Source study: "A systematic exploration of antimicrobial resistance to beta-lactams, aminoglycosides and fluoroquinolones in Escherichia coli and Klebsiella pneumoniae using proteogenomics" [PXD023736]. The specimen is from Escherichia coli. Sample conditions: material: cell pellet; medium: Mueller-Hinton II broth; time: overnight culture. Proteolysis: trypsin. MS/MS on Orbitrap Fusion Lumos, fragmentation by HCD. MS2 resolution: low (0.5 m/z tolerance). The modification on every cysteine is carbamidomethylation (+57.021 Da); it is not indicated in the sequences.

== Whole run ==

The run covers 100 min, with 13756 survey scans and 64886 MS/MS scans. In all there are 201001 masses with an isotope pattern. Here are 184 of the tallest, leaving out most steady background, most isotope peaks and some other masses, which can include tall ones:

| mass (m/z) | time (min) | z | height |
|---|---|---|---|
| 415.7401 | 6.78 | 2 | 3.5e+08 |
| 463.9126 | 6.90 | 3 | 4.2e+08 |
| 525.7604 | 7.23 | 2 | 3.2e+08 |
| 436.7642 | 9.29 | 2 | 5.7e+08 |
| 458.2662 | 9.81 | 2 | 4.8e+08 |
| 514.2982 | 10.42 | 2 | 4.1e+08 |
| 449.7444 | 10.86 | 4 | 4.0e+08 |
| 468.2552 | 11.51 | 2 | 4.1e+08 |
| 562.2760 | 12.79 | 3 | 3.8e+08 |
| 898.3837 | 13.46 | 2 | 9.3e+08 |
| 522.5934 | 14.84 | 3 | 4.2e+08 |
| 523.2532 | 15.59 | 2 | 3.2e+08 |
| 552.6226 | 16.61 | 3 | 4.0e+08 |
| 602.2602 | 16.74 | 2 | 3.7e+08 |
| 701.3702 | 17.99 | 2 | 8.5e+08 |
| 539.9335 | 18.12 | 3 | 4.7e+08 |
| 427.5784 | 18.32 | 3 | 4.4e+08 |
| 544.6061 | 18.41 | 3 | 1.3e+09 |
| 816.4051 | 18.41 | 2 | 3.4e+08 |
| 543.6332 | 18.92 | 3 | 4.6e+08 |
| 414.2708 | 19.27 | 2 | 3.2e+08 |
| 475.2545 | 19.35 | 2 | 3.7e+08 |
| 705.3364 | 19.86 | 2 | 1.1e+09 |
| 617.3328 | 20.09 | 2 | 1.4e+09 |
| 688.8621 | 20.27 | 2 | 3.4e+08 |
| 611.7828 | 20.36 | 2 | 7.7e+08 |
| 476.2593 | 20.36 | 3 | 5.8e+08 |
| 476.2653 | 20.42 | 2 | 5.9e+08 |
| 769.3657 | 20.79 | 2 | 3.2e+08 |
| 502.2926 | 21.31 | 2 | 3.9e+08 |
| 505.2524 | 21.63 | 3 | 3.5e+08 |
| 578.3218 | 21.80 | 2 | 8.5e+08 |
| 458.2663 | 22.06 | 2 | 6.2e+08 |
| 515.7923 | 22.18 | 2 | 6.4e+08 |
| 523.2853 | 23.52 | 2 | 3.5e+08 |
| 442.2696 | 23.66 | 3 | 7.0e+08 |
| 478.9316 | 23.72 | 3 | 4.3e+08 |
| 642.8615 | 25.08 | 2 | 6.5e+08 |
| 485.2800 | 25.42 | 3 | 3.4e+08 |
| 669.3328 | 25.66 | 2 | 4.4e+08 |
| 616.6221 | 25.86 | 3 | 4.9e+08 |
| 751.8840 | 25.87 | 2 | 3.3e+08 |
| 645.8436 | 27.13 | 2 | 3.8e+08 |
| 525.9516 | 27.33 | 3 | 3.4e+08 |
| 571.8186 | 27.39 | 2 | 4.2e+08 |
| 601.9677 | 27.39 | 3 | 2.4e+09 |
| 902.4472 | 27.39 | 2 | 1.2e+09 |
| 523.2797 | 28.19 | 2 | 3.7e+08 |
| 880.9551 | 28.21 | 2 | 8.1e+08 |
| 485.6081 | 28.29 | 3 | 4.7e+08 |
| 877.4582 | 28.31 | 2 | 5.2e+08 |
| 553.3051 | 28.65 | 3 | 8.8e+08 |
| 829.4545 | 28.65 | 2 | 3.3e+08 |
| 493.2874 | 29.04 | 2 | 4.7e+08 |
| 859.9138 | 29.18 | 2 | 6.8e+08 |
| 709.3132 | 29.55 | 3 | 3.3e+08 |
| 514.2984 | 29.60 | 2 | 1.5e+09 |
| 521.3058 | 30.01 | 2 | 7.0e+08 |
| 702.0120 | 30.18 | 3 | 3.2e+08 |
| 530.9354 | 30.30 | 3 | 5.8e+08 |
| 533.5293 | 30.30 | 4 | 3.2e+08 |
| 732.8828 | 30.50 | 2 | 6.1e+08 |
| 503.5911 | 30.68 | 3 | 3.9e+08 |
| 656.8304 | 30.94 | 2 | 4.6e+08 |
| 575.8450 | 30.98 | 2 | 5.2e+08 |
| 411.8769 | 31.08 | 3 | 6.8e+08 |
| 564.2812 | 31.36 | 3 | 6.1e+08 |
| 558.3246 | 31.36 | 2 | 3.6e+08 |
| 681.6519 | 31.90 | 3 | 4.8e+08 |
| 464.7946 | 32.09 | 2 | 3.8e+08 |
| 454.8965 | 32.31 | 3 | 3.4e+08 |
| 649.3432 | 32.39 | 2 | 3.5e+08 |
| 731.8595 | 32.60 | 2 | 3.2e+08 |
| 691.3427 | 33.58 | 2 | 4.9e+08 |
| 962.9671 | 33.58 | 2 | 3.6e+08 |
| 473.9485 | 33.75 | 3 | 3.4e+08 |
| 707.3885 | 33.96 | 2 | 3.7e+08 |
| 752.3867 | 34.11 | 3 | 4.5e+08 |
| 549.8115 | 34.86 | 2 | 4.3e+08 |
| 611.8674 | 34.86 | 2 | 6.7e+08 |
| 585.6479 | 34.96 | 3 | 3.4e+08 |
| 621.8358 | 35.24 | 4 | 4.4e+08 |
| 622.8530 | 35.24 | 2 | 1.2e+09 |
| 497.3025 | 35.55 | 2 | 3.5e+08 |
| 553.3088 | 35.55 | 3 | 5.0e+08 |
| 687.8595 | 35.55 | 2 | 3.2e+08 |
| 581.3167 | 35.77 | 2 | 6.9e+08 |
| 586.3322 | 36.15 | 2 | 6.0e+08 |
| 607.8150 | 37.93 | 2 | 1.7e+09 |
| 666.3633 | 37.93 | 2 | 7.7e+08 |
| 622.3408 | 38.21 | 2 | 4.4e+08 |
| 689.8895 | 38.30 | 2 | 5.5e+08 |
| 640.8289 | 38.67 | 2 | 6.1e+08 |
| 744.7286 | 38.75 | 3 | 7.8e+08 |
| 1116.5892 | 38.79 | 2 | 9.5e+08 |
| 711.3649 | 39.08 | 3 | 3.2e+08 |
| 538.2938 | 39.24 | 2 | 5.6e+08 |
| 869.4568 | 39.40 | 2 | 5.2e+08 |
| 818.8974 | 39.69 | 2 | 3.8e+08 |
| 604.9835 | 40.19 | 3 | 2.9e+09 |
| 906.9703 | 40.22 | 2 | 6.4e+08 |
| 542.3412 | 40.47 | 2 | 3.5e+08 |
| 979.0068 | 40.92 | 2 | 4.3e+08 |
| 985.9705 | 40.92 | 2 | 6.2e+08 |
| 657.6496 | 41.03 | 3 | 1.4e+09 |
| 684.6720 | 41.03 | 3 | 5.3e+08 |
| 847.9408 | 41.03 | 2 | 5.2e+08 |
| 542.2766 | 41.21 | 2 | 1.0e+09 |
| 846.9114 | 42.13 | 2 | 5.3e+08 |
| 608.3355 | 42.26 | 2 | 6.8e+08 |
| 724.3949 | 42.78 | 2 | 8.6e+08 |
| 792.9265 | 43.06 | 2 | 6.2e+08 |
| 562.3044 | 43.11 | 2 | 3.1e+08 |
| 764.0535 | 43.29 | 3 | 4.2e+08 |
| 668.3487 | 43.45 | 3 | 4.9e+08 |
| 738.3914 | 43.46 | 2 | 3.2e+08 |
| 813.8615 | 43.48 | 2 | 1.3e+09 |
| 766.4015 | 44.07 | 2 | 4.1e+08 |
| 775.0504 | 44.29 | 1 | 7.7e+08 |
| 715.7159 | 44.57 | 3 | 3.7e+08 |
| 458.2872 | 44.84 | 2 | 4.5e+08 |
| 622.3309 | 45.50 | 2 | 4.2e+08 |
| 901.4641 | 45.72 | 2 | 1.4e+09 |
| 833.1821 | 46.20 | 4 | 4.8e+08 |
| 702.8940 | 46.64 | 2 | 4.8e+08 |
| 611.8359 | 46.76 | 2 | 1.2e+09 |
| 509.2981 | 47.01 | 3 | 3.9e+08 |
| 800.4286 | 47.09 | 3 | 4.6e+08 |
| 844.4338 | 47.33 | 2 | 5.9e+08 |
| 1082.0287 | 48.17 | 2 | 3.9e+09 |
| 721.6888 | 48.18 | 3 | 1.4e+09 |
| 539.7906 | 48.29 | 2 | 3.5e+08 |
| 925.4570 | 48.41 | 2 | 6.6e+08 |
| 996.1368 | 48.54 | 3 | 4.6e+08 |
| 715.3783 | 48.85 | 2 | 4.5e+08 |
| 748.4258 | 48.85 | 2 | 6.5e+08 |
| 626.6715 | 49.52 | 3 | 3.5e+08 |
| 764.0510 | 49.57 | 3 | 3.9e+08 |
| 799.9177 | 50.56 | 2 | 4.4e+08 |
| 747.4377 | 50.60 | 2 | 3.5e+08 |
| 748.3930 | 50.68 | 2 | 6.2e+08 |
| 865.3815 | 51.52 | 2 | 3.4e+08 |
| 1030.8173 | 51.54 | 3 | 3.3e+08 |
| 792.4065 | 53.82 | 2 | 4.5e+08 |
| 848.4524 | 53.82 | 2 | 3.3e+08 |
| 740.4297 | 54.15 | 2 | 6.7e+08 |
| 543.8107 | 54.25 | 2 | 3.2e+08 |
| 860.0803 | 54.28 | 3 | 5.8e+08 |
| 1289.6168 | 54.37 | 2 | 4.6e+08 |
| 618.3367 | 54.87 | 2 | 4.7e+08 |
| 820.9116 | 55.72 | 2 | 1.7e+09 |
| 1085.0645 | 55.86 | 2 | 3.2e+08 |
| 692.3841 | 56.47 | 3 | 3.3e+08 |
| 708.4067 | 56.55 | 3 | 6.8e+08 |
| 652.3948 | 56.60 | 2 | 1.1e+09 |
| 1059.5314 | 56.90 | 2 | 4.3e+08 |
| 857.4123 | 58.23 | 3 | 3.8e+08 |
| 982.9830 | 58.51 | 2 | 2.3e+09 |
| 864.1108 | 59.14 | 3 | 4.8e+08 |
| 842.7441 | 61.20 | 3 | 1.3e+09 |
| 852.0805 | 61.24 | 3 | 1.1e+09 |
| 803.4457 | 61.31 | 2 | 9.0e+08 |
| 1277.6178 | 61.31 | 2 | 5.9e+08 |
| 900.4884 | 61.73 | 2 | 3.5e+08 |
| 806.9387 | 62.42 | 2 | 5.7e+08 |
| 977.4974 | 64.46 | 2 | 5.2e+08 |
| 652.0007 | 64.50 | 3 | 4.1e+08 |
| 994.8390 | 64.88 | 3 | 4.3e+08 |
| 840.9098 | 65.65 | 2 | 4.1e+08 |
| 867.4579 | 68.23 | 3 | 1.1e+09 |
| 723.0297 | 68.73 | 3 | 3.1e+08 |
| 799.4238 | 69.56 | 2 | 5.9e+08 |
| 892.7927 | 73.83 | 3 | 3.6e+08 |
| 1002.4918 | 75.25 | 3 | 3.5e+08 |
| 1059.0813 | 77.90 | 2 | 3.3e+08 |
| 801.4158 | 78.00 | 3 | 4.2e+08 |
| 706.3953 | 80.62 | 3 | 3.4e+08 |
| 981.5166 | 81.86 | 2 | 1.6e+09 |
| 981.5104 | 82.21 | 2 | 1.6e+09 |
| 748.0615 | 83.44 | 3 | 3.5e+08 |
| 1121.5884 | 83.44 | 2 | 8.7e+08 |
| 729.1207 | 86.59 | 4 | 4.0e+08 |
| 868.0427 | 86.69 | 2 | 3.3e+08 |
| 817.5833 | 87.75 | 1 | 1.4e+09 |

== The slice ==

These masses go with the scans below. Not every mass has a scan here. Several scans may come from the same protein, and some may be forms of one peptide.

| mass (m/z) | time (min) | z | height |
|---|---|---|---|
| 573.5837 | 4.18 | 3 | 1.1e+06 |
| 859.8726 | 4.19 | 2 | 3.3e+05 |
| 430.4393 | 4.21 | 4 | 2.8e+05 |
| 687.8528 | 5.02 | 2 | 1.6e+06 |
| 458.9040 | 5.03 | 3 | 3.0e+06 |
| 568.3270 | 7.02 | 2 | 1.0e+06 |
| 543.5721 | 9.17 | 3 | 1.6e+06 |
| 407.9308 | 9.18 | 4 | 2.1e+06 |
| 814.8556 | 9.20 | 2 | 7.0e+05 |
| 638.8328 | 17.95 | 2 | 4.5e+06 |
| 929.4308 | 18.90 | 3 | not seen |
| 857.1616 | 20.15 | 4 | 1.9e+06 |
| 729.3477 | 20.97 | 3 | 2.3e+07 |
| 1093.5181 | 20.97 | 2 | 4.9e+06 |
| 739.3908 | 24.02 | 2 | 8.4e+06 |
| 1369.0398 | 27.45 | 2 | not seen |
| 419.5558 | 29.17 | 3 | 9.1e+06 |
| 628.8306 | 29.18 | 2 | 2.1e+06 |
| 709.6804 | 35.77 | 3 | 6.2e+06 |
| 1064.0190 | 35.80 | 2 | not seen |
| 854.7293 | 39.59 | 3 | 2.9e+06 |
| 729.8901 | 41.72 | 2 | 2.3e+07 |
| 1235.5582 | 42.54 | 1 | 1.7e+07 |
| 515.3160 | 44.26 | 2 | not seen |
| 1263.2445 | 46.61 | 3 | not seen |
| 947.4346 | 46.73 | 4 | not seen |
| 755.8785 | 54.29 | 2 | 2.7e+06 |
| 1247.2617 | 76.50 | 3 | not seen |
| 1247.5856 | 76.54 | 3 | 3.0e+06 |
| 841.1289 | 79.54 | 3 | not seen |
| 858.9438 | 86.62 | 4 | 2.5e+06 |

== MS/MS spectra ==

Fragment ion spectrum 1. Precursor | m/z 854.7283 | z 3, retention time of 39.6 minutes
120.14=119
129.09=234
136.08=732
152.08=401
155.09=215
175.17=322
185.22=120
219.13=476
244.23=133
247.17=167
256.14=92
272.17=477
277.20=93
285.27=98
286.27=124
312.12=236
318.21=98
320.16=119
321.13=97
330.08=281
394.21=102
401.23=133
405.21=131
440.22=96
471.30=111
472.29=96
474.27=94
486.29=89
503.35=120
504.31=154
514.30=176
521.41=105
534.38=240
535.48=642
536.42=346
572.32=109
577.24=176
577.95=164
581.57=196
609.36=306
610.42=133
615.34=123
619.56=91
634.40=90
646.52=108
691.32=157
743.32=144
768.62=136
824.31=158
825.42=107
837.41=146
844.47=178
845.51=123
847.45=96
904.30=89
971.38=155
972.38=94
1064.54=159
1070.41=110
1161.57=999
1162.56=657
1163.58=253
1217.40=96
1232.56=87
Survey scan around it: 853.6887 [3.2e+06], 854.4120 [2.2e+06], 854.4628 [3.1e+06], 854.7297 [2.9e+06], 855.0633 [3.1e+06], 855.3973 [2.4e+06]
Marked peaks: [(175.17, "y1"), (272.17, "y2"), (401.23, "y3"), (514.30, "y4"), (615.34, "y5"), (743.32, "y6"), (844.47, "y7"), (504.31, "y8^2+"), (1064.54, "y9"), (1161.57, "y10"), (581.57, "y10^2+"), (1232.56, "y11"), (471.30, "b7^2+"), (1070.41, "b8"), (1217.40, "b9"), (609.36, "b9^2+"), (572.32, "y10-H2O^2+"), (120.14, "imm. F"), (136.08, "imm. Y"), (845.51, "y7 13C"), (1162.56, "y10 13C")]
Peptide: MVFERDM[Dioxidation]EM[Oxidation]LAPGYTQTLEPR
ID confidence: 40%
Not ruled out: M[Dioxidation]VFERDMEM[Oxidation]LAPGYTQTLEPR, probability 40%
Source protein: LPS-assembly protein LptD (lptD, P31554)

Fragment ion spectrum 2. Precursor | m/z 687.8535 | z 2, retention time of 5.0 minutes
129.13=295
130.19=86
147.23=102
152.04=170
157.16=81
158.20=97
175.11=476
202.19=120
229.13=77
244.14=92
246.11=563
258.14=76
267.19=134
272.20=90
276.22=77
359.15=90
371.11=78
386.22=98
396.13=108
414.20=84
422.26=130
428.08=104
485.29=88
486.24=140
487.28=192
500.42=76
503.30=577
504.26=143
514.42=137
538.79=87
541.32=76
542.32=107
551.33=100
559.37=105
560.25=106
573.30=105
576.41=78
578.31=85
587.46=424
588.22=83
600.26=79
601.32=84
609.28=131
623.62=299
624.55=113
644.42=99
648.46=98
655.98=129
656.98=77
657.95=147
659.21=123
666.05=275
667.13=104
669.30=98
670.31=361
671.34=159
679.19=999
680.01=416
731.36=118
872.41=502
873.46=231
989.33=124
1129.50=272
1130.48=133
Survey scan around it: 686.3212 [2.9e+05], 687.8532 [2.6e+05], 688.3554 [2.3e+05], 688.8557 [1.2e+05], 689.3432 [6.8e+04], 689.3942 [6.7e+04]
Marked peaks: [(175.11, "y1"), (246.11, "y2"), (503.30, "y4"), (731.36, "y6"), (989.33, "y8"), (573.30, "y9^2+"), (386.22, "b3"), (644.42, "b5"), (872.41, "b7"), (1129.50, "b9"), (157.16, "y1-H2O"), (229.13, "y2-NH3"), (600.26, "y5-H2O"), (202.19, "a2"), (487.28, "a4"), (486.24, "y4-NH3 or y8-H2O^2+"), (679.19, "parent-H2O^2+"), (504.26, "y4 13C"), (873.46, "b7 13C"), (1130.48, "b9 13C")]
Peptide: KTREELDQEAR
ID confidence: 99%
Not ruled out: none found
Source protein: Der GTPase-activating protein YihI (yihI, P0A8H6)

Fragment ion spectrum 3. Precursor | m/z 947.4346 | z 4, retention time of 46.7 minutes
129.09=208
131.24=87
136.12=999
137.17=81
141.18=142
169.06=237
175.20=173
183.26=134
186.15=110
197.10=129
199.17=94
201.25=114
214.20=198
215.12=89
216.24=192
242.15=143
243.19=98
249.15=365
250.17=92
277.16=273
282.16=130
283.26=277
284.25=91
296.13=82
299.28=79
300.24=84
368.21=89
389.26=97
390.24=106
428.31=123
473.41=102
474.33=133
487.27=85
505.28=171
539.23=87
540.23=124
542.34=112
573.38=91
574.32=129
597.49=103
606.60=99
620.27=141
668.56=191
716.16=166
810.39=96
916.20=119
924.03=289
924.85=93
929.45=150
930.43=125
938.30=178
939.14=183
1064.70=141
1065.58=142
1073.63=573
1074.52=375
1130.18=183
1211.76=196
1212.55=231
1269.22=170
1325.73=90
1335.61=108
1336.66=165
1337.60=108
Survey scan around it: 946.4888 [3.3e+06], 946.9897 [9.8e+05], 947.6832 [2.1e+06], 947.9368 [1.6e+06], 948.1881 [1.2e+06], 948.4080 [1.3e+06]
Marked peaks: [(175.20, "y1"), (505.28, "y4"), (368.21, "y6^2+"), (542.34, "y9^2+"), (1212.55, "y10"), (810.39, "y13^2+"), (924.03, "y15^2+"), (1073.63, "y18^2+"), (716.16, "y18^3+"), (1130.18, "y19^2+"), (1211.76, "y20^2+"), (1269.22, "y21^2+"), (1325.73, "y22^2+"), (277.16, "b2"), (487.27, "y4-H2O"), (929.45, "y8-NH3"), (249.15, "a2"), (620.27, "y5 or b6"), (136.12, "imm. Y")]
Peptide: YLSQAGAGLM[Oxidation]ELDYLPSDKVYEDEHPNDDSSRR
ID confidence: 99%
Not ruled out: none found
Source protein: LPS-assembly protein LptD (lptD, P31554)

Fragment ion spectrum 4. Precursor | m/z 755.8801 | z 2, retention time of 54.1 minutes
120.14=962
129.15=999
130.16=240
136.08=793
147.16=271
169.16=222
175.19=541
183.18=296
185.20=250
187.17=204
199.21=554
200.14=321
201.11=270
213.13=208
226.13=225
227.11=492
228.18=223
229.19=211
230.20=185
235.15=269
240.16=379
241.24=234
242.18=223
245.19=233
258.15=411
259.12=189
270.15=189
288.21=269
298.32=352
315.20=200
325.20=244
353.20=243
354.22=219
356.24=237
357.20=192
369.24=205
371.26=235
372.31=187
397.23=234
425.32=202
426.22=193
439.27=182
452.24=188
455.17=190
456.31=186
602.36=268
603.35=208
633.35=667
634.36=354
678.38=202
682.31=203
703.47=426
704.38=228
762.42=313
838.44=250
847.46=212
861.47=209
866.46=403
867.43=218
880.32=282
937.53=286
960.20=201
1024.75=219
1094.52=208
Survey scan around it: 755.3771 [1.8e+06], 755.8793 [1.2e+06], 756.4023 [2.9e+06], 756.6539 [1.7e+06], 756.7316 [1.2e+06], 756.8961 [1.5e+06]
Marked peaks: none made
Peptide: no confident match

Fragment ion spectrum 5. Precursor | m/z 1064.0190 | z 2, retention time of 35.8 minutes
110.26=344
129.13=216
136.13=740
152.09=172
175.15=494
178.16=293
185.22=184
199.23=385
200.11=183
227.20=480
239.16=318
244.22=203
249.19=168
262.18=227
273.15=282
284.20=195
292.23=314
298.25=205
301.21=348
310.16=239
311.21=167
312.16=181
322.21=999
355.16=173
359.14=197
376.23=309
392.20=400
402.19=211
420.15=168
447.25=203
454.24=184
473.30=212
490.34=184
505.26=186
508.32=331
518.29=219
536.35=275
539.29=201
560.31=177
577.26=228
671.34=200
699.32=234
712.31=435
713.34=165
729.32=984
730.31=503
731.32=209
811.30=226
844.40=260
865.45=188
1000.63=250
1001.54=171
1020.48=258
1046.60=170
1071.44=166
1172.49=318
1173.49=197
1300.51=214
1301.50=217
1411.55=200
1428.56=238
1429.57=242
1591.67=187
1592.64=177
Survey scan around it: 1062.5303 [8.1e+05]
Marked peaks: [(175.15, "y1"), (262.18, "y2"), (376.23, "y3"), (539.29, "y4"), (729.32, "y5"), (844.40, "y6"), (1071.44, "y8"), (1172.49, "y9"), (1300.51, "y10"), (1428.56, "y11"), (1591.67, "y12"), (227.20, "b2"), (298.25, "b3"), (536.35, "b5"), (699.32, "b6"), (244.22, "y2-H2O"), (359.14, "y3-NH3"), (712.31, "y5-NH3"), (518.29, "b5-H2O"), (199.23, "a2"), (508.32, "a5"), (671.34, "a6"), (110.26, "imm. H"), (136.13, "imm. Y"), (713.34, "y5-NH3 13C"), (730.31, "y5 13C"), (1173.49, "y9 13C"), (1301.50, "y10 13C"), (1429.57, "y11 13C"), (1592.64, "y12 13C")]
Peptide: LLATHYQQTNLDW[Trp->Kynurenin]YNSR
ID confidence: 90%
Not ruled out: none found
Source protein: LPS-assembly protein LptD (lptD, P31554)

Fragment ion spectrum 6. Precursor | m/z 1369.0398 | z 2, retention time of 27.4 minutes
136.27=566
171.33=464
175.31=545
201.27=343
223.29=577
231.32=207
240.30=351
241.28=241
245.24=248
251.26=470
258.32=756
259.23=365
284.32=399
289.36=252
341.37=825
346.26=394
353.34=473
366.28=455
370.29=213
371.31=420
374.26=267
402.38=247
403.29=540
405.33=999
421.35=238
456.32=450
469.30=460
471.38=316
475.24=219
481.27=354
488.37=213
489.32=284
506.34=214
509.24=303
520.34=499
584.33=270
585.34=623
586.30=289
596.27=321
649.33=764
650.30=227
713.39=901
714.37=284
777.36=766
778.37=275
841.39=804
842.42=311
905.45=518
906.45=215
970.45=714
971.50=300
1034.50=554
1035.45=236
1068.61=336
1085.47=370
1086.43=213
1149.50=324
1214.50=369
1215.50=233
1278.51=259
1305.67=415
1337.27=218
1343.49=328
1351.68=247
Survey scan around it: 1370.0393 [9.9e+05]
Marked peaks: [(175.31, "y1"), (469.30, "y3"), (584.33, "y4"), (713.39, "y5"), (841.39, "y6"), (171.33, "b2"), (284.32, "b3"), (371.31, "b4"), (649.33, "b6"), (353.34, "b4-H2O"), (506.34, "a5"), (136.27, "imm. Y"), (650.30, "b6 13C"), (714.37, "y5 13C"), (842.42, "y6 13C")]
Peptide: LGLSYDDDEEEEEDEKQEDM[Oxidation]M[Oxidation]R
ID confidence: 90%
Not ruled out: none found
Source protein: Der GTPase-activating protein YihI (yihI, P0A8H6)

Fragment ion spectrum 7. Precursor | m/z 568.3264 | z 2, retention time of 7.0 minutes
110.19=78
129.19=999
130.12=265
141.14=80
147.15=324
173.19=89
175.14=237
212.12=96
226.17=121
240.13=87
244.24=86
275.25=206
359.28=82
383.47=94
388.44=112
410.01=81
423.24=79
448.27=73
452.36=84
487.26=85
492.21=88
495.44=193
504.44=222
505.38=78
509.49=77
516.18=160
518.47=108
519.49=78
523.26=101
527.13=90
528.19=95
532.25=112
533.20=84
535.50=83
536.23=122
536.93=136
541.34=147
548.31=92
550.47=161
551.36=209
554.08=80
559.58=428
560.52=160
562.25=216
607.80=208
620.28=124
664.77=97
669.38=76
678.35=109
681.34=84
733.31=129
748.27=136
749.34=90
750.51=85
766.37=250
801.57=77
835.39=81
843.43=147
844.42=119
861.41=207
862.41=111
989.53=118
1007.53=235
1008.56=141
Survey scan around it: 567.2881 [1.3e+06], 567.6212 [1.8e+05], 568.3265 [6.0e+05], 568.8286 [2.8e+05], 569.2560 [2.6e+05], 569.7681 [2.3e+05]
Marked peaks: [(147.15, "y1"), (275.25, "y2"), (388.44, "y3"), (516.18, "y4"), (492.21, "b4"), (620.28, "b5"), (748.27, "b6"), (861.41, "b7"), (989.53, "b8"), (129.19, "y1-H2O"), (843.43, "b7-H2O"), (173.19, "a2"), (559.58, "parent-H2O^2+"), (862.41, "b7 13C")]
Peptide: AEYQQKLKK
ID confidence: 99%
Not ruled out: none found
Source protein: Recombination endonuclease (ECs_0812, Q8X886)

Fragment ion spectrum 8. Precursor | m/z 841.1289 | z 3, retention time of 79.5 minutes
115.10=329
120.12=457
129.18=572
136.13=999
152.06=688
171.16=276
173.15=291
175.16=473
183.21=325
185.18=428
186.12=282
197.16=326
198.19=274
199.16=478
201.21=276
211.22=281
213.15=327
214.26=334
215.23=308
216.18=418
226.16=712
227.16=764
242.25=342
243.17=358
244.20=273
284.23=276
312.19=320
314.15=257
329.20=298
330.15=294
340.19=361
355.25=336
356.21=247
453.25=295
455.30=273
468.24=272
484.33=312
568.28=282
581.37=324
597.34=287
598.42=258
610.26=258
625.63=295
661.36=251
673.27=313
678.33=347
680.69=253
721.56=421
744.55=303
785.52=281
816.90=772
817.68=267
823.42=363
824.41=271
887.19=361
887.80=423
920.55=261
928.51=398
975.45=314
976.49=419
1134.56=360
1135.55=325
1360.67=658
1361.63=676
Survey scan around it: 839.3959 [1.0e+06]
Marked peaks: [(175.16, "y1"), (678.33, "y5"), (976.49, "y8"), (1134.56, "y10"), (568.28, "y10^2+"), (1360.67, "y12"), (680.69, "y12^2+"), (242.25, "b2"), (355.25, "b3"), (484.33, "b4"), (597.34, "b5"), (823.42, "b7"), (661.36, "y5-NH3"), (1135.55, "y10 13C"), (1361.63, "y12 13C")]
Peptide: QLIELPELPQPESAGQLW[Trp->Kynurenin]LTVR
ID confidence: 85%
Not ruled out: none found
Source protein: Beta-galactosidase (lacZ, P00722)

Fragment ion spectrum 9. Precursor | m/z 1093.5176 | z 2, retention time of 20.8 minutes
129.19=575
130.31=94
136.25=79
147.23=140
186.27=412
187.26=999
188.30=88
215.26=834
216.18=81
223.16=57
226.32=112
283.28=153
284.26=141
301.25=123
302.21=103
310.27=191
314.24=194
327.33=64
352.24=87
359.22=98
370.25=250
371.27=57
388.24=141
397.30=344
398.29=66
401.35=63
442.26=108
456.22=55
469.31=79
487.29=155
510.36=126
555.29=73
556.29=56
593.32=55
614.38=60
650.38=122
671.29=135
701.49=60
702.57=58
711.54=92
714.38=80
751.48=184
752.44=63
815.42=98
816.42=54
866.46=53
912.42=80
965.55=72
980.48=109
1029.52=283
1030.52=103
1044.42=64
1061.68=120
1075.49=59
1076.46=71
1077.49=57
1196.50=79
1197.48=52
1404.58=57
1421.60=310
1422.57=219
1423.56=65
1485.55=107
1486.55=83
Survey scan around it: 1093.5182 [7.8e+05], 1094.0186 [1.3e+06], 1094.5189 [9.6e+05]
Marked peaks: [(147.23, "y1"), (310.27, "y2"), (397.30, "y3"), (510.36, "y4"), (714.38, "y6"), (815.42, "y7"), (1044.42, "y9"), (215.26, "b2"), (314.24, "b3"), (401.35, "b4"), (701.49, "b7"), (129.19, "y1-H2O"), (912.42, "y8-H2O"), (555.29, "b6-H2O"), (187.26, "a2"), (136.25, "imm. Y"), (398.29, "y3 13C"), (816.42, "y7 13C")]
Peptide: TIVSDGKPQTDNDTGM[Oxidation]ISYK
ID confidence: 99%
Not ruled out: none found
Source protein: Uncharacterized lipoprotein YgdI (ygdI, P65292)

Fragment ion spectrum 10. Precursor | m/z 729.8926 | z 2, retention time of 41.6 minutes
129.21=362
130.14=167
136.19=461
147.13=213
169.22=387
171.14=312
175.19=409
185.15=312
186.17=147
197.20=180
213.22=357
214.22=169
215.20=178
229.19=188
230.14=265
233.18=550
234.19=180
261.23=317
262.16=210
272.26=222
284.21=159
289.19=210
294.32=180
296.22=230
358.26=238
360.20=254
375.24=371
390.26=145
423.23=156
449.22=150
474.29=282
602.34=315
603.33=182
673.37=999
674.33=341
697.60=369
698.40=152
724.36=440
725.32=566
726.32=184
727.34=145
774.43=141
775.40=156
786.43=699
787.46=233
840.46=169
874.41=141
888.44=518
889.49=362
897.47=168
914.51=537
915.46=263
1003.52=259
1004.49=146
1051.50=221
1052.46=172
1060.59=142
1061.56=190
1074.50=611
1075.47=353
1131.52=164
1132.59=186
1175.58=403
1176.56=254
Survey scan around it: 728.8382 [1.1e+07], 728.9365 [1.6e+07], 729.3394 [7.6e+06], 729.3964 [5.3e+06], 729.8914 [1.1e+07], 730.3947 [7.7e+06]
Marked peaks: [(175.19, "y1"), (375.24, "y3"), (474.29, "y4"), (602.34, "y5"), (786.43, "y7"), (914.51, "y8"), (1074.50, "y9"), (1175.58, "y10"), (171.14, "b2"), (284.21, "b3"), (358.26, "y3-NH3"), (897.47, "y8-NH3"), (840.46, "b8-NH3"), (673.37, "y6 or b6"), (787.46, "y7 13C"), (915.46, "y8 13C"), (1075.47, "y9 13C"), (1176.56, "y10 13C")]
Peptide: IGLTCQLAQVAER
ID confidence: 99%
Not ruled out: none found
Source protein: a variant or close relative of Beta-galactosidase (lacZ, P00722)

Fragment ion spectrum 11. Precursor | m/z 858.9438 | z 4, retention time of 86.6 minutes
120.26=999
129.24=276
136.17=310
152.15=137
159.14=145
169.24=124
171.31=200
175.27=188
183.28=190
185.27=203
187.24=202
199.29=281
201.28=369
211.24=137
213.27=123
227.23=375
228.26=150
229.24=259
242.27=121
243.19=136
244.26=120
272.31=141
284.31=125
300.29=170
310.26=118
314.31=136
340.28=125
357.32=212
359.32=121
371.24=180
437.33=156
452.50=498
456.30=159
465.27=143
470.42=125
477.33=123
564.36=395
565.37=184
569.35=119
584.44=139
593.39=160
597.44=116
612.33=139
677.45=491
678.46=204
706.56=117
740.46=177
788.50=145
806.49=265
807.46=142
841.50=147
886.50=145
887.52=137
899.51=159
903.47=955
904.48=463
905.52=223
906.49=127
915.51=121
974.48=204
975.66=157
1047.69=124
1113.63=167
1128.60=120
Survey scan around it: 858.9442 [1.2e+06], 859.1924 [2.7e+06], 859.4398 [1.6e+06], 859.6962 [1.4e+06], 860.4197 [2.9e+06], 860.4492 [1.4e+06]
Marked peaks: [(175.27, "y1"), (477.33, "y4"), (564.36, "y5"), (677.45, "y6"), (806.49, "y7"), (903.47, "y8"), (452.50, "y8^2+"), (974.48, "y9"), (229.24, "b2"), (300.29, "b3"), (357.32, "b4"), (456.30, "b5"), (569.35, "b6"), (899.51, "b16^2+"), (359.32, "y3-NH3"), (886.50, "y8-NH3"), (211.24, "b2-H2O"), (201.28, "a2"), (272.31, "a3 or y2-NH3"), (120.26, "imm. F"), (136.17, "imm. Y"), (565.37, "y5 13C"), (678.46, "y6 13C"), (807.46, "y7 13C"), (904.48, "y8 13C"), (975.66, "y9 13C")]
Peptide: VEAGVIKDQLN[Deamidated]QYLKPFGYFFAPELSTSNR
ID confidence: 35%
Not ruled out: VEAGVIKDQLNQYLKPFGYFFAPELSTSNR selected as M+1, probability 20%; VEAGVIKDQLNQ[Deamidated]YLKPFGYFFAPELSTSNR, probability 20%; VEAGVIKDQ[Deamidated]LNQYLKPFGYFFAPELSTSNR, probability 10%
Source protein: D-2-hydroxyglutarate dehydrogenase (ydiJ, P77748)

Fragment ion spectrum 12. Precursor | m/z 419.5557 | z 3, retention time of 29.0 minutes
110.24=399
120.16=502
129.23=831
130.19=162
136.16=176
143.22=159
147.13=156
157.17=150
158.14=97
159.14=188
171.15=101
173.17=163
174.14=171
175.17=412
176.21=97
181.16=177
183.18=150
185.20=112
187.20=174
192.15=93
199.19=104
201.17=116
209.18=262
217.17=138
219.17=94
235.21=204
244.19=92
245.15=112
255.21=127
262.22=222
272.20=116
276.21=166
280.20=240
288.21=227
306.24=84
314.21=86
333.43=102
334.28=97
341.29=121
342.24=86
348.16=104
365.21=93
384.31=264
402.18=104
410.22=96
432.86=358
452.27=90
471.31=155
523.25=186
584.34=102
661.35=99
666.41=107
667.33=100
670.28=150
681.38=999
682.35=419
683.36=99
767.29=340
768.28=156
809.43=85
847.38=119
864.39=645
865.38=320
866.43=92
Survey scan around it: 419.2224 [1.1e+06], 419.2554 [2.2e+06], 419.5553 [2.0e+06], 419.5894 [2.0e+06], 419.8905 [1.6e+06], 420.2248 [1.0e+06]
Marked peaks: [(175.17, "y1"), (365.21, "y2"), (452.27, "y3"), (523.25, "y4"), (670.28, "y5"), (767.29, "y6"), (384.31, "y6^2+"), (864.39, "y7"), (432.86, "y7^2+"), (185.20, "b2"), (348.16, "y2-NH3"), (157.17, "a2 or y1-H2O"), (110.24, "imm. H"), (120.16, "imm. F"), (768.28, "y6 13C"), (865.38, "y7 13C")]
Peptide: LAAHPPFASW[Trp->Kynurenin]R
ID confidence: 90%
Not ruled out: none found
Source protein: Beta-galactosidase (lacZ, P00722)

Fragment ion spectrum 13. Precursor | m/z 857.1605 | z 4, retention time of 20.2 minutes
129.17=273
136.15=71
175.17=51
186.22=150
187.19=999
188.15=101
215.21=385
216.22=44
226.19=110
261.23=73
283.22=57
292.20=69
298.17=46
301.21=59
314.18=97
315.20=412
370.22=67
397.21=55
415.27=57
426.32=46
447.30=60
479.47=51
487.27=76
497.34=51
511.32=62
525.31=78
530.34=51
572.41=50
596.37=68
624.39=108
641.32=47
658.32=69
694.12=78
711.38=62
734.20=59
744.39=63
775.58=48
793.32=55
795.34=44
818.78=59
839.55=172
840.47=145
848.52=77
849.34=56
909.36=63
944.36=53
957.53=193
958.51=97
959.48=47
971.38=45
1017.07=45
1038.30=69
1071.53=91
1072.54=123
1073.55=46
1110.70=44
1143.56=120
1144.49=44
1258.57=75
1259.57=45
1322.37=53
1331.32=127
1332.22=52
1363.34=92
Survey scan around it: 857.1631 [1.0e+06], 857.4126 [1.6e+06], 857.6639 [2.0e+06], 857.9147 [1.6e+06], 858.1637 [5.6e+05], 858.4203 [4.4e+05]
Marked peaks: [(175.17, "y1"), (530.34, "y4"), (658.32, "y5"), (957.53, "y8"), (1072.54, "y9"), (1143.56, "y10"), (1258.57, "y11"), (1363.34, "y24^2+"), (1071.53, "y29^3+"), (215.21, "b2"), (314.18, "b3"), (641.32, "y5-NH3"), (187.19, "a2"), (136.15, "imm. Y"), (958.51, "y8 13C"), (1073.55, "y9 13C"), (1144.49, "y10 13C"), (1259.57, "y11 13C")]
Peptide: TIVSDGKPQTDNDTGM[Oxidation]ISYKDAN[Deamidated]GNKQQINR
ID confidence: 85%
Not ruled out: none found
Source protein: Uncharacterized lipoprotein YgdI (ygdI, P65292)

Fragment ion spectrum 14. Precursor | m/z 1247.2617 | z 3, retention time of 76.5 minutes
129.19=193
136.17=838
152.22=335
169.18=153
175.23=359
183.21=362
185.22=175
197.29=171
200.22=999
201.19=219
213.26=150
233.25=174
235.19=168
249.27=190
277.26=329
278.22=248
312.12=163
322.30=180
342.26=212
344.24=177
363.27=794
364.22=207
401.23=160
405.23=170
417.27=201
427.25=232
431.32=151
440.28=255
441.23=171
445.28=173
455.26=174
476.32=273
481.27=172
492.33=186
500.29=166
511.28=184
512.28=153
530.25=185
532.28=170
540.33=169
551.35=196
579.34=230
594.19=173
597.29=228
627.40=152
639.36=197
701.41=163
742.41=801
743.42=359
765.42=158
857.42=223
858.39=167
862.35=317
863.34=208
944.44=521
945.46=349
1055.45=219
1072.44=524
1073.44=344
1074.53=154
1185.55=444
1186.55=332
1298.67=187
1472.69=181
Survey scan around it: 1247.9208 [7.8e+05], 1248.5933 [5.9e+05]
Marked peaks: [(175.23, "y1"), (322.30, "y2"), (492.33, "y4"), (579.34, "y5"), (742.41, "y6"), (857.42, "y7"), (944.44, "y8"), (1072.44, "y9"), (1185.55, "y10"), (1298.67, "y11"), (1472.69, "y13"), (200.22, "b2"), (363.27, "b3"), (476.32, "b4"), (639.36, "b5"), (417.27, "y3-H2O"), (1055.45, "y9-NH3"), (136.17, "imm. Y"), (364.22, "b3 13C"), (743.42, "y6 13C"), (945.46, "y8 13C"), (1073.44, "y9 13C"), (1186.55, "y10 13C")]
Peptide: AQYLYVPYRDQSDIYNYDSSLLQSDYSGLFR
ID confidence: 99%
Not ruled out: none found
Source protein: LPS-assembly protein LptD (lptD, P31554)

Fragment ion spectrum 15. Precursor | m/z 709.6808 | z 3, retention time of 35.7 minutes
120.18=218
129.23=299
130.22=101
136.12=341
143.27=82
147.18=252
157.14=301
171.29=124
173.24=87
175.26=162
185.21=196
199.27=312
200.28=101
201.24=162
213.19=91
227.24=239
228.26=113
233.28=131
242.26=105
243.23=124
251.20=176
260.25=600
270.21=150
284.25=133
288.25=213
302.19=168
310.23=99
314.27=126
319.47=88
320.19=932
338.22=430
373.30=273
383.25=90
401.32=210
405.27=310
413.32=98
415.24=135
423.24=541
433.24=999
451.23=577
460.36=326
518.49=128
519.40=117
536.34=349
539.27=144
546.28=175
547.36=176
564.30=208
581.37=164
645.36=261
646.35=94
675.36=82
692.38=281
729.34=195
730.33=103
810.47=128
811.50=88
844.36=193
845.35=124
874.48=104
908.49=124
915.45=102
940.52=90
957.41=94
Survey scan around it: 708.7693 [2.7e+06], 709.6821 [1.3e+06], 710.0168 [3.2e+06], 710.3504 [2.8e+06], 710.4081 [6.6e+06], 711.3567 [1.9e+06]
The same neutral mass as scan 5, in a different charge state and at about the same time. Recurring here: that scan's b2, y1, y4, y5 and y6.
Marked peaks: [(175.26, "y1"), (539.27, "y4"), (729.34, "y5"), (844.36, "y6"), (957.41, "y7"), (915.45, "y14^2+"), (227.24, "b2"), (157.14, "y1-H2O"), (810.47, "b7-NH3"), (199.27, "a2"), (270.21, "a3 or y4^2+"), (536.34, "b5 or y8^2+"), (136.12, "imm. Y"), (730.33, "y5 13C"), (845.35, "y6 13C")]
Peptide: LLATHYQQTNLDW[Trp->Kynurenin]YNSR
ID confidence: 90%
Not ruled out: none found
Source protein: LPS-assembly protein LptD (lptD, P31554)

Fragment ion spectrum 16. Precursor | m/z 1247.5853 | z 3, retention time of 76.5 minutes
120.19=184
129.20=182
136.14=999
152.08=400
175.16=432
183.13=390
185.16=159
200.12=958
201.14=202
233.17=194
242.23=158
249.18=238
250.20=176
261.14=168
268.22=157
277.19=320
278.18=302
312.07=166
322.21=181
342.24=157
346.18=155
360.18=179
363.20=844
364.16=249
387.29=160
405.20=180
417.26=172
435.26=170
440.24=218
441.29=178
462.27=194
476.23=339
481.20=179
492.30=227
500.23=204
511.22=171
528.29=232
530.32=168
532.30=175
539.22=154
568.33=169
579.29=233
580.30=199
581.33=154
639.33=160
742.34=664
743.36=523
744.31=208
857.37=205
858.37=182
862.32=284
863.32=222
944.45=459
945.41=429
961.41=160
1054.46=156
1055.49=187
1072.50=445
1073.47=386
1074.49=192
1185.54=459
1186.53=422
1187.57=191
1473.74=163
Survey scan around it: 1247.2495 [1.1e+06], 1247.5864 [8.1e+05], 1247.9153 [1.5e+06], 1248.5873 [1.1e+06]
Marked peaks: [(175.16, "y1"), (322.21, "y2"), (435.26, "y3"), (492.30, "y4"), (579.29, "y5"), (742.34, "y6"), (857.37, "y7"), (944.45, "y8"), (1072.50, "y9"), (1185.54, "y10"), (200.12, "b2"), (363.20, "b3"), (476.23, "b4"), (639.33, "b5"), (417.26, "y3-H2O"), (1054.46, "y9-H2O"), (1055.49, "y9-NH3"), (346.18, "b3-NH3"), (120.19, "imm. F"), (136.14, "imm. Y"), (364.16, "b3 13C"), (1186.53, "y10 13C")]
Peptide: AQYLYVPYRDQSDIYN[Deamidated]YDSSLLQSDYSGLFR
ID confidence: 20%
Not ruled out: AQYLYVPYRDQSDIYNYDSSLLQSDYSGLFR selected as M+1, probability 20%; AQYLYVPYRDQ[Deamidated]SDIYNYDSSLLQSDYSGLFR, probability 20%; AQYLYVPYRDQSDIYNYDSSLLQ[Deamidated]SDYSGLFR, probability 10%
Source protein: LPS-assembly protein LptD (lptD, P31554), if the peptide is right

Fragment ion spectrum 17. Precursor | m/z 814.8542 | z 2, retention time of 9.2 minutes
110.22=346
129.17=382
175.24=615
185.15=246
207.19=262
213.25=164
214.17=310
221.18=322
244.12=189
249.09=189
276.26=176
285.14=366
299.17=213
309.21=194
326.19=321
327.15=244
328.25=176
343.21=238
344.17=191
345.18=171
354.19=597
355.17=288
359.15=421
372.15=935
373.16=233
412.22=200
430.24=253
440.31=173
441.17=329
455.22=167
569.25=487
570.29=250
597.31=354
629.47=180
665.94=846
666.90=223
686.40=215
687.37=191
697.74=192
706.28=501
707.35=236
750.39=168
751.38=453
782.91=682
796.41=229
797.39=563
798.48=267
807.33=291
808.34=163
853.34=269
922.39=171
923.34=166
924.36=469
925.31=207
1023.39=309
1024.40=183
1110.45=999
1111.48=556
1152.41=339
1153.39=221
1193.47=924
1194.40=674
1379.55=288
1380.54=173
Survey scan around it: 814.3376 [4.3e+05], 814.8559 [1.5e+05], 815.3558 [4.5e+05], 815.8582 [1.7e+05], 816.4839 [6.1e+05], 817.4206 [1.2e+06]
Marked peaks: [(175.24, "y1"), (441.17, "y3"), (569.25, "y4"), (706.28, "y5"), (853.34, "y6"), (924.36, "y7"), (1110.45, "y9"), (629.47, "y10^2+"), (697.74, "y11^2+"), (372.15, "b3"), (923.34, "b8"), (354.19, "b3-H2O"), (207.19, "a2"), (110.22, "imm. H"), (373.16, "b3 13C"), (707.35, "y5 13C"), (925.31, "y7 13C"), (1111.48, "y9 13C")]
Peptide: SFHM[Oxidation]GEAFHQHER
ID confidence: 99%
Not ruled out: none found
Source protein: Alpha-D-glucose 1-phosphate phosphatase YihX (yihX, P0A8Y3)

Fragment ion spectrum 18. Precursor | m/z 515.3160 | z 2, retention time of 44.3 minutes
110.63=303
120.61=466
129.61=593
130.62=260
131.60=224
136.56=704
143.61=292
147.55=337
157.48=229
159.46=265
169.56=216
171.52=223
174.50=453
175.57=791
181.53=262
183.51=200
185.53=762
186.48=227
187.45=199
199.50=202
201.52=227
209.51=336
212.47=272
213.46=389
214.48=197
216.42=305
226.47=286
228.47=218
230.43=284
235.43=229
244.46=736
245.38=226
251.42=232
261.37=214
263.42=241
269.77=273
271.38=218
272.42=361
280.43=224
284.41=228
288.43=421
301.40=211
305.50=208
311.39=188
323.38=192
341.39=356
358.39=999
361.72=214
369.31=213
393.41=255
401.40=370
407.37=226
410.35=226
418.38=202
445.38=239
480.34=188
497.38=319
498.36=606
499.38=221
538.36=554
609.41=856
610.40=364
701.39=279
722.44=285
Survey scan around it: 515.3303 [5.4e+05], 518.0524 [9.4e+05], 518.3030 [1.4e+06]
Marked peaks: [(288.43, "y2"), (401.40, "y3"), (538.36, "y4"), (609.41, "y5"), (305.50, "y5^2+"), (722.44, "y6"), (610.40, "y5 13C")]
Peptide: [Gln->pyro-Glu]-QPVIAHLIR
ID confidence: 99%
Not ruled out: none found
Source protein: Inner membrane protein YhjD (yhjD, P37642)

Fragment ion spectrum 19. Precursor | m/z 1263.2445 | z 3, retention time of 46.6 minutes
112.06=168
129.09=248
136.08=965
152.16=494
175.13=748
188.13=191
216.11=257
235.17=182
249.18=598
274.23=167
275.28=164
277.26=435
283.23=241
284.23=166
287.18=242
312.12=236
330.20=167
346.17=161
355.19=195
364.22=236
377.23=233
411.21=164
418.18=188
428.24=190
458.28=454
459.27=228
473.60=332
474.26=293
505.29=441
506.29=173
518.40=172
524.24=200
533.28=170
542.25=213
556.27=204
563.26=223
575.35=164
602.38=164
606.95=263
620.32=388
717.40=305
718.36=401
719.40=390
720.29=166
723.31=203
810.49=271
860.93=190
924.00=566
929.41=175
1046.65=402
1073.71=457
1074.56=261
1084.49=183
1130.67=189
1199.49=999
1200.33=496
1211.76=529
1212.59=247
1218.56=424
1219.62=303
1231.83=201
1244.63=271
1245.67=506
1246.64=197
Marked peaks: [(175.13, "y1"), (418.18, "y3"), (505.29, "y4"), (542.25, "y9^2+"), (1212.59, "y10"), (606.95, "y10^2+"), (810.49, "y13^2+"), (924.00, "y15^2+"), (1073.71, "y18^2+"), (1211.76, "y20^2+"), (277.26, "b2"), (364.22, "b3"), (563.26, "b5"), (1084.49, "b20^2+"), (718.36, "y6-NH3"), (929.41, "y8-NH3"), (474.26, "b4-H2O"), (860.93, "b16-H2O^2+"), (249.18, "a2"), (346.17, "b3-H2O or b7^2+"), (602.38, "b6-H2O or y5-H2O"), (620.32, "y5 or b6"), (136.08, "imm. Y"), (506.29, "y4 13C")]
Peptide: YLSQAGAGLM[Oxidation]ELDYLPSDKVYEDEHPNDDSSRR selected as M+1
ID confidence: 90%
Not ruled out: none found
Source protein: LPS-assembly protein LptD (lptD, P31554)

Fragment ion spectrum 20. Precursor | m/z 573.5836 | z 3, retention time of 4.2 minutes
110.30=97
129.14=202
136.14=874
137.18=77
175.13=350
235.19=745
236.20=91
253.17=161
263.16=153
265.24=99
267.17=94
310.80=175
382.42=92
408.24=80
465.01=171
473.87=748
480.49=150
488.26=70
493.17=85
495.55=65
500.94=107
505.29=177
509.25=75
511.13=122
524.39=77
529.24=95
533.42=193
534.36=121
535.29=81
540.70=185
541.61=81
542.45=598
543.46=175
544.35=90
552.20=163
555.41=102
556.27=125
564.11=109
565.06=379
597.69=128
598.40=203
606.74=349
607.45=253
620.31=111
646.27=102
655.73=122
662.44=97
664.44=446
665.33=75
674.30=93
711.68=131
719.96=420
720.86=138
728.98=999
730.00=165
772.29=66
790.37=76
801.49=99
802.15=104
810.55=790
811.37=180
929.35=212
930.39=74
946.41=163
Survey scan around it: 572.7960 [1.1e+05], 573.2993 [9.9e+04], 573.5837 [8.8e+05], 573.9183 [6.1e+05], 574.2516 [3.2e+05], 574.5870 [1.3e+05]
Relative to scan 3, this peptide measures about 2067.98 Da lighter. Recurring here: scan 3's y1, y4, y9^2+ and y13^2+.
Marked peaks: [(175.13, "y1"), (505.29, "y4"), (253.17, "y4^2+"), (620.31, "y5"), (946.41, "y8"), (473.87, "y8^2+"), (542.45, "y9^2+"), (606.74, "y10^2+"), (664.44, "y11^2+"), (728.98, "y12^2+"), (810.55, "y13^2+"), (263.16, "b2"), (493.17, "b8^2+"), (488.26, "y4-NH3"), (719.96, "y12-H2O^2+"), (235.19, "a2"), (136.14, "imm. Y")]
Peptide: VYEDEHPNDDSSRR
ID confidence: 99%
Not ruled out: none found
Source protein: LPS-assembly protein LptD (lptD, P31554)

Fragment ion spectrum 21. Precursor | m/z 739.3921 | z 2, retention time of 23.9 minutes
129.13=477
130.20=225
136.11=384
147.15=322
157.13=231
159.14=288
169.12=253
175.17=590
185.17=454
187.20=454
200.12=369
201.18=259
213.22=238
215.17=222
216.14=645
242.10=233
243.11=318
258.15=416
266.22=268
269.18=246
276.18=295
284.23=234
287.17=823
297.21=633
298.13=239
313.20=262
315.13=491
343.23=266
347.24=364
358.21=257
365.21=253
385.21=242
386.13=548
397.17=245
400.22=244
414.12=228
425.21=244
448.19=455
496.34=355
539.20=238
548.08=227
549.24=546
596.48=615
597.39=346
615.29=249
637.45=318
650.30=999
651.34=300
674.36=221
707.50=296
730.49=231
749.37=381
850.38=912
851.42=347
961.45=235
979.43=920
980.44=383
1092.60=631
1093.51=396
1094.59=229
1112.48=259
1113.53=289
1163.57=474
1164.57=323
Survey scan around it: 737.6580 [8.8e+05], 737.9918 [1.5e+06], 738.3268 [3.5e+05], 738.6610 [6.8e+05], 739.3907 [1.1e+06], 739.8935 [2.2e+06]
Marked peaks: [(147.15, "y1"), (276.18, "y2"), (347.24, "y3"), (448.19, "y4"), (549.24, "y5"), (650.30, "y6"), (749.37, "y7"), (850.38, "y8"), (979.43, "y9"), (1092.60, "y10"), (1163.57, "y11"), (187.20, "b2"), (315.13, "b3"), (386.13, "b4"), (129.13, "y1-H2O"), (961.45, "y9-H2O"), (169.12, "b2-H2O"), (297.21, "b3-H2O"), (1113.53, "b11-H2O"), (159.14, "a2"), (287.17, "a3"), (358.21, "a4"), (730.49, "parent-H2O^2+"), (651.34, "y6 13C"), (851.42, "y8 13C"), (980.44, "y9 13C"), (1093.51, "y10 13C"), (1164.57, "y11 13C")]
Peptide: VSQALETVTTTAEK
ID confidence: 99%
Not ruled out: none found
Source protein: Inner membrane protein YhjD (yhjD, P37642)

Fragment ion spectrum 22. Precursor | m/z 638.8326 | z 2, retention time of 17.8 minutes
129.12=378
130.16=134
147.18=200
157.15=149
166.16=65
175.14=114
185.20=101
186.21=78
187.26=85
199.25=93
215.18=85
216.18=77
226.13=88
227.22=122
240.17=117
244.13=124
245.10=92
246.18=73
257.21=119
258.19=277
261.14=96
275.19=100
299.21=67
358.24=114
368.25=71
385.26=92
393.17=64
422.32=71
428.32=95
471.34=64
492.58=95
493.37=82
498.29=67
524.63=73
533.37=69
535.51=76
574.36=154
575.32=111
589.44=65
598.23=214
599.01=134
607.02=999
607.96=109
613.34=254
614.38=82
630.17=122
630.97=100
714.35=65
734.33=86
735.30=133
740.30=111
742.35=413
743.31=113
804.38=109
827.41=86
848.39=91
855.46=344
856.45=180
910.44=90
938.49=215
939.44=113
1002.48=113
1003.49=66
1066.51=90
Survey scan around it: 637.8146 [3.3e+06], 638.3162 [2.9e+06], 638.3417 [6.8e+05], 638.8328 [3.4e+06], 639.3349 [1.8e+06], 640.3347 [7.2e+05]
Marked peaks: [(147.18, "y1"), (275.19, "y2"), (422.32, "y3"), (385.26, "b3"), (498.29, "b4"), (613.34, "b5"), (742.35, "b6"), (855.46, "b7"), (1002.48, "b8"), (129.12, "y1-H2O"), (257.21, "y2-H2O"), (258.19, "y2-NH3"), (368.25, "b3-NH3"), (714.35, "a6"), (827.41, "a7"), (614.38, "b5 13C"), (743.31, "b6 13C"), (856.45, "b7 13C"), (1003.49, "b8 13C")]
Peptide: LDRIDELM[Oxidation]QK
ID confidence: 99%
Not ruled out: none found
Source protein: Der GTPase-activating protein YihI (yihI, P0A8H6)

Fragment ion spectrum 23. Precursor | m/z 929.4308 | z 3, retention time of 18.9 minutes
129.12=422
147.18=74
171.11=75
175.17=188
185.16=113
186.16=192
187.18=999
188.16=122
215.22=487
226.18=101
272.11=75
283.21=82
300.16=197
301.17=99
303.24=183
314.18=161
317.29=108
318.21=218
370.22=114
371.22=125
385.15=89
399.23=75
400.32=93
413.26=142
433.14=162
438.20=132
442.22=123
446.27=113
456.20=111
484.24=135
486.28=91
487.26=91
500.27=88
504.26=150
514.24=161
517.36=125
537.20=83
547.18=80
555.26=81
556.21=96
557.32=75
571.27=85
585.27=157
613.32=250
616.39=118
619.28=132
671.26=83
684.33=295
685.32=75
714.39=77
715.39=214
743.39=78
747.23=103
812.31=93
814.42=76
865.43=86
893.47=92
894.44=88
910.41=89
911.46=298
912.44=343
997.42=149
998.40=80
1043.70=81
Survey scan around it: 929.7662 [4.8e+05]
Against scan 13, this peptide measures about 639.34 Da lighter. Shared peaks include that scan's b2 and b3. Moved by the same mass, divided by the ion's charge: scan 13's y8 to 318.21 (y3 here), y9 to 433.14 (y4 here), y10 to 504.26 (y5 here), y11 to 619.28 (y6 here), y24^2+ to 1043.70 (y19^2+ here).
Marked peaks: [(147.18, "y1"), (318.21, "y3"), (433.14, "y4"), (504.26, "y5"), (619.28, "y6"), (747.23, "y7"), (910.41, "y8"), (997.42, "y9"), (1043.70, "y19^2+"), (215.22, "b2"), (314.18, "b3"), (514.24, "b10^2+"), (129.12, "y1-H2O"), (300.16, "y3-H2O"), (486.28, "y5-H2O"), (555.26, "b6-H2O"), (684.33, "b7-NH3"), (187.18, "a2"), (685.32, "b7-NH3 13C"), (998.40, "y9 13C")]
Peptide: TIVSDGKPQTDNDTGM[Oxidation]ISYKDAN[Deamidated]GNK
ID confidence: 98%
Not ruled out: none found
Source protein: Uncharacterized lipoprotein YgdI (ygdI, P65292)

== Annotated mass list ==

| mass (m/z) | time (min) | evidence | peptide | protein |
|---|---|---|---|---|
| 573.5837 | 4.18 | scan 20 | VYEDEHPNDDSSRR | lptD |
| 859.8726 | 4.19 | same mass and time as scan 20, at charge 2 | VYEDEHPNDDSSRR | lptD |
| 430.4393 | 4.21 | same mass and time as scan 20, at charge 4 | VYEDEHPNDDSSRR | lptD |
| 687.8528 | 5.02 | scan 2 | KTREELDQEAR | yihI |
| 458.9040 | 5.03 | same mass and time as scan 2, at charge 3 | KTREELDQEAR | yihI |
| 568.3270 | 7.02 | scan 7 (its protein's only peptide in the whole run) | AEYQQKLKK | Recombination endonuclease (Q8X886) (rests on one peptide) |
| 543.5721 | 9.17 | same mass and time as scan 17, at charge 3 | SFHM[Oxidation]GEAFHQHER | yihX |
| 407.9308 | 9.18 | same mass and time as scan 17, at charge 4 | SFHM[Oxidation]GEAFHQHER | yihX |
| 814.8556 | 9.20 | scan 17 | SFHM[Oxidation]GEAFHQHER | yihX |
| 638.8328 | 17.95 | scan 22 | LDRIDELM[Oxidation]QK | yihI |
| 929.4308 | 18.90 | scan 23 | TIVSDGKPQTDNDTGM[Oxidation]ISYKDAN[Deamidated]GNK | ygdI |
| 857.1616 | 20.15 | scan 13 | TIVSDGKPQTDNDTGM[Oxidation]ISYKDAN[Deamidated]GNKQQINR | ygdI |
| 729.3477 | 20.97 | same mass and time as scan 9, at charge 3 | TIVSDGKPQTDNDTGM[Oxidation]ISYK | ygdI |
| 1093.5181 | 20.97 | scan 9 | TIVSDGKPQTDNDTGM[Oxidation]ISYK | ygdI |
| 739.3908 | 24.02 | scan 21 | VSQALETVTTTAEK | yhjD |
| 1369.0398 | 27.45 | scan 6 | LGLSYDDDEEEEEDEKQEDM[Oxidation]M[Oxidation]R | yihI |
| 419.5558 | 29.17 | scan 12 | LAAHPPFASW[Trp->Kynurenin]R | lacZ |
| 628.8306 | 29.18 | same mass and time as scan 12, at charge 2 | LAAHPPFASW[Trp->Kynurenin]R | lacZ |
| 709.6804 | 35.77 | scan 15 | LLATHYQQTNLDW[Trp->Kynurenin]YNSR | lptD |
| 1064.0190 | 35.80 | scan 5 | LLATHYQQTNLDW[Trp->Kynurenin]YNSR | lptD |
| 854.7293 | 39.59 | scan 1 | MVFERDM[Dioxidation]EM[Oxidation]LAPGYTQTLEPR (site uncertain) | lptD |
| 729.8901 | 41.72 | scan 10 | IGLTCQLAQVAER | a variant or close relative of lacZ |
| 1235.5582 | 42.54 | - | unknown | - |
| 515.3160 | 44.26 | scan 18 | [Gln->pyro-Glu]-QPVIAHLIR | yhjD |
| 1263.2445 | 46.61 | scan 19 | YLSQAGAGLM[Oxidation]ELDYLPSDKVYEDEHPNDDSSRR selected as M+1 | lptD |
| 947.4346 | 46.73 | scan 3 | YLSQAGAGLM[Oxidation]ELDYLPSDKVYEDEHPNDDSSRR | lptD |
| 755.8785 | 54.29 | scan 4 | unknown | - |
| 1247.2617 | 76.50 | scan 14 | AQYLYVPYRDQSDIYNYDSSLLQSDYSGLFR | lptD |
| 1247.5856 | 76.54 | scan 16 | AQYLYVPYRDQSDIYN[Deamidated]YDSSLLQSDYSGLFR (only a guess) | lptD, if the peptide is right |
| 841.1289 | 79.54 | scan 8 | QLIELPELPQPESAGQLW[Trp->Kynurenin]LTVR | lacZ |
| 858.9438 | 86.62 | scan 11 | VEAGVIKDQLN[Deamidated]QYLKPFGYFFAPELSTSNR (modification uncertain) | ydiJ |

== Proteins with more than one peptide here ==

- Scans 1, 3, 5, 14, 15, 19 and 20: 5 peptides of LPS-assembly protein LptD (lptD, P31554). These scans cover residues 278-310, 453-469 and 491-542 of its 784 residues. Scan 16 may belong here too.
- Scans 2, 6 and 22: 3 peptides of Der GTPase-activating protein YihI (yihI, P0A8H6). These scans cover residues 19-29 and 133-164 of its 169 residues.
- Scans 8, 10 and 12: 3 peptides of Beta-galactosidase (lacZ, P00722) or of its close relatives.
- Scans 9, 13 and 23: 3 peptides of Uncharacterized lipoprotein YgdI (ygdI, P65292). These scans cover residues 34-64 of its 75 residues.
- Scans 18 and 21: 2 peptides of Inner membrane protein YhjD (yhjD, P37642). These scans cover residues 31-44 and 48-56 of its 337 residues.